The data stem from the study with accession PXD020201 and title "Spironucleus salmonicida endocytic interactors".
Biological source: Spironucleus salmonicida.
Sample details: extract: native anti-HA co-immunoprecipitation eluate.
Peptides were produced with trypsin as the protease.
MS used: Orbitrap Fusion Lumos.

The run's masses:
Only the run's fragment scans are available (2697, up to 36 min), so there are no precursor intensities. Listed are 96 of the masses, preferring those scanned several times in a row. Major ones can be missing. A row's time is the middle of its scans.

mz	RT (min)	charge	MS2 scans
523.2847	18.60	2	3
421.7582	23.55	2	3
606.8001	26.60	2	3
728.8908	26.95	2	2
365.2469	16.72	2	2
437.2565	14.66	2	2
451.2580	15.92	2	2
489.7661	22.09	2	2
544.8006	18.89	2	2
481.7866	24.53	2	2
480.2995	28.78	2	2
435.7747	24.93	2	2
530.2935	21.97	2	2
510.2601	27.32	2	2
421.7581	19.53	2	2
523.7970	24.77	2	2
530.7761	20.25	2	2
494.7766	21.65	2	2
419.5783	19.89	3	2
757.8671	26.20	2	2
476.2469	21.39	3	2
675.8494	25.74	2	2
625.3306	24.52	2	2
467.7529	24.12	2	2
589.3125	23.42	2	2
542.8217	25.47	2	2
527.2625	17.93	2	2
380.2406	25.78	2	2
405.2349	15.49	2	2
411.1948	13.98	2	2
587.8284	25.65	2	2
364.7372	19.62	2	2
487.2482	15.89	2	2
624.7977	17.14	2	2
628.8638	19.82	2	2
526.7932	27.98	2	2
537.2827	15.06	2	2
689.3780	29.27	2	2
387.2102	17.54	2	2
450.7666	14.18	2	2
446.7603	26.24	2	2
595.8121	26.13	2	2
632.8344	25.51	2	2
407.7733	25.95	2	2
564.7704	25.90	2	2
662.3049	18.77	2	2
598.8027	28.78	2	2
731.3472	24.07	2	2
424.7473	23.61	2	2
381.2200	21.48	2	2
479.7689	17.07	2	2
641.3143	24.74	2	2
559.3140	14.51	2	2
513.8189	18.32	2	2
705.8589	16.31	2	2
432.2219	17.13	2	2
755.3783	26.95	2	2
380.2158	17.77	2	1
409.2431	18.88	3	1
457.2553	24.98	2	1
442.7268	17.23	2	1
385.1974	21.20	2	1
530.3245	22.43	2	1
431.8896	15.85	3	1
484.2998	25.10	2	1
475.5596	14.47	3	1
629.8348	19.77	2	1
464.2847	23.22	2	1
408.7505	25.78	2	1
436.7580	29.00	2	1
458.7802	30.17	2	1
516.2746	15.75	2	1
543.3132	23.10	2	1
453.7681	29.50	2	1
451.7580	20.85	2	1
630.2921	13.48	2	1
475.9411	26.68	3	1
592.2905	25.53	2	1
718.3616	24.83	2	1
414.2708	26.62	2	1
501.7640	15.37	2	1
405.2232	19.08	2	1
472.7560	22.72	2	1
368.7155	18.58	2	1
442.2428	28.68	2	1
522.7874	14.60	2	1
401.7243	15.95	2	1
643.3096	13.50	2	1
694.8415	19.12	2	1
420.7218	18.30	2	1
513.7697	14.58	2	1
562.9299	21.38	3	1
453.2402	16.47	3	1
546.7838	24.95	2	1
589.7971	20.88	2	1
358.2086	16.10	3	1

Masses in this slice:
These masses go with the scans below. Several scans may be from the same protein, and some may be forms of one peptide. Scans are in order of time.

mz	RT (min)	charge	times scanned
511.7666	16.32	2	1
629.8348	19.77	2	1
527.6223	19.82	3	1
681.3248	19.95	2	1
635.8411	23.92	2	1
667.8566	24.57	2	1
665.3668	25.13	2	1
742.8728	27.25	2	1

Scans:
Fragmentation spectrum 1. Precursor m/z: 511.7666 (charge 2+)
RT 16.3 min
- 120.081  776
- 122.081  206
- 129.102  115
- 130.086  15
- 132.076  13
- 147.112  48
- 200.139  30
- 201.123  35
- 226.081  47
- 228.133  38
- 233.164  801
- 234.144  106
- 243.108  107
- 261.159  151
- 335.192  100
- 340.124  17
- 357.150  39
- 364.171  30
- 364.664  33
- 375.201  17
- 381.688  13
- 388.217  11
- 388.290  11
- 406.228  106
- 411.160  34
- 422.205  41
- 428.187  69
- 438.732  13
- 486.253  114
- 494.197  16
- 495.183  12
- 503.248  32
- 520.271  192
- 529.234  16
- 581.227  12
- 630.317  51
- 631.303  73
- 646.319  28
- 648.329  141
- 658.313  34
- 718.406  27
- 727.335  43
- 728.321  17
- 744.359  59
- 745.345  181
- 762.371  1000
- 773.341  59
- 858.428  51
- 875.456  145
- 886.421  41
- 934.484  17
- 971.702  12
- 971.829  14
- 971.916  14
Best candidate: FLNQNATSK
Certainty: almost certain, 99%
Runners-up: none found
Source protein: Uncharacterized protein (SS50377_14657, V6LLB0)
Assigned peaks:
m/z 120.081: Imm-F
m/z 129.102: y1-H2O
m/z 130.086: y1-NH3
m/z 147.112: y1
m/z 200.139: int(LN-CO)
m/z 228.133: int(LN)
m/z 233.164: a2
m/z 234.144: y2
m/z 243.108: int(NQ)
m/z 261.159: b2
m/z 335.192: y3
m/z 357.150: int(NQN)
m/z 375.201: b3
m/z 381.688: y7²⁺
m/z 388.217: y4-H2O
m/z 406.228: y4
m/z 428.187: int(NQNA)
m/z 503.248: prec-NH3²⁺
m/z 520.271: y5
m/z 630.317: y6-H2O
m/z 631.303: y6-NH3
m/z 648.329: y6
m/z 744.359: y7-H2O
m/z 745.345: y7-NH3
m/z 762.371: y7
m/z 858.428: y8-NH3
m/z 875.456: y8

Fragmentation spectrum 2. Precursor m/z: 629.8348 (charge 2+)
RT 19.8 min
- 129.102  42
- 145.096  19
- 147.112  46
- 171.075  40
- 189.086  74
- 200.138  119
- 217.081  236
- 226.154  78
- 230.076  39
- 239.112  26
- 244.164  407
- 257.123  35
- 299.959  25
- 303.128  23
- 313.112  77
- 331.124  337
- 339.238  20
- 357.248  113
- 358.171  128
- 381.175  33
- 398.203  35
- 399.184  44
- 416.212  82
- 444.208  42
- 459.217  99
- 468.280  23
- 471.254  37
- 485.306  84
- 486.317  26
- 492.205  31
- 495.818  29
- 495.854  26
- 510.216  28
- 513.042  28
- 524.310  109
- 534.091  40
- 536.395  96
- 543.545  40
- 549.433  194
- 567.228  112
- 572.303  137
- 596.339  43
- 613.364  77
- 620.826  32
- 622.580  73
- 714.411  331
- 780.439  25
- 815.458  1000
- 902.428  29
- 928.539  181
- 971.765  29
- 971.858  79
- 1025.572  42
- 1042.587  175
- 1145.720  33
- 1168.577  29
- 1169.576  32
Best candidate: TDNLTTQQLPK
Certainty: almost certain, 99%
Runners-up: none found
Source protein: Uncharacterized protein (SS50377_14657, V6LLB0)
Assigned peaks:
m/z 129.102: y1-H2O
m/z 147.112: y1
m/z 189.086: a2
m/z 217.081: b2
m/z 226.154: y2-H2O
m/z 230.076: int(DN)
m/z 244.164: y2
m/z 257.123: int(QQ)
m/z 303.128: a3
m/z 313.112: b3-H2O
m/z 331.124: b3
m/z 339.238: y3-H2O
m/z 357.248: y3
m/z 358.171: int(TQQ)
m/z 416.212: a4
m/z 444.208: b4
m/z 459.217: int(TTQQ)
m/z 468.280: y4-NH3
m/z 471.254: int(TQQL)
m/z 485.306: y4
m/z 596.339: y5-NH3
m/z 613.364: y5
m/z 620.826: prec-H2O²⁺
m/z 714.411: y6
m/z 815.458: y7
m/z 928.539: y8
m/z 1042.587: y9

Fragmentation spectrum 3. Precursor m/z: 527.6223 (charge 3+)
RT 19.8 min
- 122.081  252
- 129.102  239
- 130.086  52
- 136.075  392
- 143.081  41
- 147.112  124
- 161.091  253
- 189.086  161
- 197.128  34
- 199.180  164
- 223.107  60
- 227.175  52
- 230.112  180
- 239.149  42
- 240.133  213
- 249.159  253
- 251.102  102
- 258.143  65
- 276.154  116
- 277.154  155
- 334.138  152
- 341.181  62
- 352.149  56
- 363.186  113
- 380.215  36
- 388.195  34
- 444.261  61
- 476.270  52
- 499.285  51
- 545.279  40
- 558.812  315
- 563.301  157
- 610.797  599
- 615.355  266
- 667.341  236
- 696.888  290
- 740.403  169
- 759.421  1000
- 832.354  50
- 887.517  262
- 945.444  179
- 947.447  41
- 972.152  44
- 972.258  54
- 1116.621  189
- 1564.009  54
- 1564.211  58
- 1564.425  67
Best candidate: TSYITQKPVSISEK
Certainty: almost certain, 99%
Runners-up: none found
Source protein: Uncharacterized protein (SS50377_14657, V6LLB0)
Assigned peaks:
m/z 129.102: y1-H2O
m/z 130.086: y1-NH3
m/z 136.075: Imm-Y
m/z 147.112: y1
m/z 161.091: a2
m/z 189.086: b2
m/z 197.128: int(PV)
m/z 223.107: int(SY-CO)
m/z 230.112: int(TQ)
m/z 249.159: int(YI-CO)
m/z 251.102: int(SY)
m/z 258.143: y2-H2O
m/z 276.154: y2
m/z 277.154: int(YI)
m/z 334.138: b3-H2O
m/z 352.149: b3
m/z 363.186: y3
m/z 380.215: y7²⁺
m/z 444.261: y8²⁺
m/z 476.270: y4
m/z 499.285: y9-H2O²⁺
m/z 558.812: y10²⁺
m/z 563.301: y5
m/z 615.355: y11²⁺
m/z 696.888: y12²⁺
m/z 740.403: y13²⁺
m/z 759.421: y7
m/z 887.517: y8
m/z 1116.621: y10

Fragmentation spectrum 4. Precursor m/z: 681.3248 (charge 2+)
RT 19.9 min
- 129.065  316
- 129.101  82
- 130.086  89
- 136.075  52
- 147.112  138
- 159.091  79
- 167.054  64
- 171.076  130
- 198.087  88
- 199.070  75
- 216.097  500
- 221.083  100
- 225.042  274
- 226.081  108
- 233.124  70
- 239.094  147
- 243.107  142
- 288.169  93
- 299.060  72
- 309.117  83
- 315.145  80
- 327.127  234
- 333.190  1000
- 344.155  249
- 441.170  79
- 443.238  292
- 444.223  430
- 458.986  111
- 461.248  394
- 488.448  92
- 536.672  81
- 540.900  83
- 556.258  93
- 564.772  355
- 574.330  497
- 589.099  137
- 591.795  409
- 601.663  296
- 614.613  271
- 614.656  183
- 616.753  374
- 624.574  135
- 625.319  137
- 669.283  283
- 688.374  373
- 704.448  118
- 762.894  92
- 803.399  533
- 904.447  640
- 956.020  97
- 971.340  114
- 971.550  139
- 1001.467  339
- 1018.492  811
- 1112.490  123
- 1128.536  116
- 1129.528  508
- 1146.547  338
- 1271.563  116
Best candidate: TNQNTDNLQWK
Certainty: almost certain, 99%
Runners-up: none found
Source protein: Uncharacterized protein (SS50377_14657, V6LLB0)
Assigned peaks:
m/z 129.101: y1-H2O
m/z 130.086: y1-NH3
m/z 147.112: y1
m/z 159.091: Imm-W
m/z 198.087: b2-H2O
m/z 199.070: b2-NH3
m/z 216.097: b2
m/z 243.107: int(NQ)
m/z 315.145: int(QW)
m/z 327.127: b3-NH3
m/z 333.190: y2
m/z 344.155: b3
m/z 441.170: b4-NH3
m/z 443.238: y3-H2O
m/z 444.223: y3-NH3
m/z 461.248: y3
m/z 564.772: y9-H2O²⁺
m/z 574.330: y4
m/z 688.374: y5
m/z 803.399: y6
m/z 904.447: y7
m/z 1001.467: y8-NH3
m/z 1018.492: y8
m/z 1128.536: y9-H2O
m/z 1129.528: y9-NH3
m/z 1146.547: y9

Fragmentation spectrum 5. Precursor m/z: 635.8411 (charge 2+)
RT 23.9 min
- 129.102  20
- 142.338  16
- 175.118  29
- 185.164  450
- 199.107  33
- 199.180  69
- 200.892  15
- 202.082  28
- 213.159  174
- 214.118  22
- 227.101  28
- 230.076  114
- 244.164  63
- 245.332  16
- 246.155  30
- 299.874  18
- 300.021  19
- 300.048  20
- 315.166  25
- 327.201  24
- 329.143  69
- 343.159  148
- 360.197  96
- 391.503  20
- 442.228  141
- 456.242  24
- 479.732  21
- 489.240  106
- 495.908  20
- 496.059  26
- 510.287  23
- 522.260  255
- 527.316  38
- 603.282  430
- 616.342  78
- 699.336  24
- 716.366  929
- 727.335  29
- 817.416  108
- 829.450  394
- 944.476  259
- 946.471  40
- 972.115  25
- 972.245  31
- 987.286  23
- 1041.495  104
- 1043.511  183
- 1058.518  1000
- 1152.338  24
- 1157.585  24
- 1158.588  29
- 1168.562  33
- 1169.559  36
Best candidate: LVNDILNENAR
Certainty: almost certain, 99%
Runners-up: none found
Source protein: Uncharacterized protein (SS50377_14657, V6LLB0)
Assigned peaks:
m/z 175.118: y1
m/z 185.164: a2
m/z 202.082: int(ND-CO)
m/z 213.159: b2
m/z 214.118: int(VN)
m/z 230.076: int(ND)
m/z 246.155: y2
m/z 327.201: b3
m/z 329.143: int(VND)
m/z 343.159: int(NDI)
m/z 360.197: y3
m/z 442.228: b4
m/z 456.242: int(NDIL)
m/z 489.240: y4
m/z 603.282: y5
m/z 699.336: y6-NH3
m/z 716.366: y6
m/z 829.450: y7
m/z 944.476: y8
m/z 1041.495: y9-NH3
m/z 1058.518: y9
m/z 1157.585: y10
m/z 1158.588: y10 isotope

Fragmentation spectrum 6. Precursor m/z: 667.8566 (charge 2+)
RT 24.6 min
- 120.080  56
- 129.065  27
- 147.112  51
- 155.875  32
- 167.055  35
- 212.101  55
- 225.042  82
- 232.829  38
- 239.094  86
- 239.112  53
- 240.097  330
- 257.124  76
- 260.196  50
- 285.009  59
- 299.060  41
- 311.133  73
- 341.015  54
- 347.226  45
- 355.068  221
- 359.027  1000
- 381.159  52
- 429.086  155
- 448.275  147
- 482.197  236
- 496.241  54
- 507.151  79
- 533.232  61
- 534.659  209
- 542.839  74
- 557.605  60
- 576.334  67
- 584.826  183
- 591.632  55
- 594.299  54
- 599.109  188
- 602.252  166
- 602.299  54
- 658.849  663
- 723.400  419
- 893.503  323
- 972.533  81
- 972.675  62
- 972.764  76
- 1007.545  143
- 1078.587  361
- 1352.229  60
Best candidate: QQANGLFQTSIK
Certainty: almost certain, 99%
Runners-up: none found
Source protein: Uncharacterized protein (SS50377_14657, V6LLB0)
Assigned peaks:
m/z 120.080: Imm-F
m/z 147.112: y1
m/z 239.112: b2-H2O
m/z 240.097: b2-NH3
m/z 257.124: b2
m/z 260.196: y2
m/z 311.133: b3-NH3
m/z 347.226: y3
m/z 448.275: y4
m/z 482.197: b5-NH3
m/z 576.334: y5
m/z 594.299: b6-H2O
m/z 658.849: prec-H2O²⁺
m/z 723.400: y6
m/z 893.503: y8
m/z 1007.545: y9
m/z 1078.587: y10

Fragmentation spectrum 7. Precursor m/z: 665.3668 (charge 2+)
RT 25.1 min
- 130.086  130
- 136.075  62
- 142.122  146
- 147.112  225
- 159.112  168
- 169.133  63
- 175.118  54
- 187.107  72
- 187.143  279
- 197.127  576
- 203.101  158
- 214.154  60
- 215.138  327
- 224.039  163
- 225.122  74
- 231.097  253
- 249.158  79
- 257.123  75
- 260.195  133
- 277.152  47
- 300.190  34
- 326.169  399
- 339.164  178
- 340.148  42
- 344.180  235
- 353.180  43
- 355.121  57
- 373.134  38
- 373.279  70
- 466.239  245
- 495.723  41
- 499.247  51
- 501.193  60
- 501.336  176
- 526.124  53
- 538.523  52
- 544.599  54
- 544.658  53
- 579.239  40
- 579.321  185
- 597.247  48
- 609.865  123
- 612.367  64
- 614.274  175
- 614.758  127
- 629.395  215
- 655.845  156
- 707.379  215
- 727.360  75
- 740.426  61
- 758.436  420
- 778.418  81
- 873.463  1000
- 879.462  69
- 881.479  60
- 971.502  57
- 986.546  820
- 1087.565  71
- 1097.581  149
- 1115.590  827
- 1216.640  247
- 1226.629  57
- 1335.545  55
Best candidate: LTELDEQQLIK
Certainty: almost certain, 99%
Runners-up: none found
Source protein: Uncharacterized protein (SS50377_14657, V6LLB0)
Assigned peaks:
m/z 130.086: y1-NH3
m/z 147.112: y1
m/z 187.143: a2
m/z 197.127: b2-H2O
m/z 203.101: int(TE-CO)
m/z 215.138: b2
m/z 231.097: int(TE)
m/z 257.123: int(QQ)
m/z 260.195: y2
m/z 326.169: b3-H2O
m/z 344.180: b3
m/z 355.121: int(DEQ-H2O)
m/z 373.134: int(DEQ)
m/z 373.279: y3
m/z 499.247: int(EQQL)
m/z 501.193: int(DEQQ)
m/z 501.336: y4
m/z 612.367: y5-NH3
m/z 629.395: y5
m/z 740.426: y6-H2O
m/z 758.436: y6
m/z 873.463: y7
m/z 986.546: y8
m/z 1097.581: y9-H2O
m/z 1115.590: y9
m/z 1216.640: y10

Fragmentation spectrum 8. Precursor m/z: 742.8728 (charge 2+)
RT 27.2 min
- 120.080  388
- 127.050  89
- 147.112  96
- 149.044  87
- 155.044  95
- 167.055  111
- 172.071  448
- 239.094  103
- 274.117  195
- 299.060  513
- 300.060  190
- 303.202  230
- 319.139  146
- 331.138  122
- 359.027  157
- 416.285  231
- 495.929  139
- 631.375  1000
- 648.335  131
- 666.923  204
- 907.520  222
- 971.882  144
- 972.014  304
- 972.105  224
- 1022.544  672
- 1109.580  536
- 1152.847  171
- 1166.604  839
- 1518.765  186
Best candidate: GNFGSDYISQIGVK
Certainty: almost certain, 99%
Runners-up: none found
Source protein: Uncharacterized protein (SS50377_14657, V6LLB0)
Assigned peaks:
m/z 120.080: Imm-F
m/z 147.112: y1
m/z 155.044: b2-NH3
m/z 172.071: b2
m/z 303.202: y3
m/z 319.139: b3
m/z 416.285: y4
m/z 631.375: y6
m/z 648.335: y12-H2O²⁺
m/z 907.520: y8
m/z 1022.544: y9
m/z 1109.580: y10
m/z 1166.604: y11

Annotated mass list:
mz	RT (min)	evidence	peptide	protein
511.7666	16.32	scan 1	FLNQNATSK	Uncharacterized protein (V6LLB0)
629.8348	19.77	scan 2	TDNLTTQQLPK	Uncharacterized protein (V6LLB0)
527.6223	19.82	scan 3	TSYITQKPVSISEK	Uncharacterized protein (V6LLB0)
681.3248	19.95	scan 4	TNQNTDNLQWK	Uncharacterized protein (V6LLB0)
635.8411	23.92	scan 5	LVNDILNENAR	Uncharacterized protein (V6LLB0)
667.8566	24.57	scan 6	QQANGLFQTSIK	Uncharacterized protein (V6LLB0)
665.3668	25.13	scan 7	LTELDEQQLIK	Uncharacterized protein (V6LLB0)
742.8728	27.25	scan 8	GNFGSDYISQIGVK	Uncharacterized protein (V6LLB0)

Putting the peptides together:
- Scans 1, 2, 3, 4, 5, 6, 7 and 8: 8 peptides of Uncharacterized protein (SS50377_14657, V6LLB0). These scans cover residues 88-112, 351-359, 385-395, 633-646, 673-683, 814-825 and 927-937 of its 1138 residues.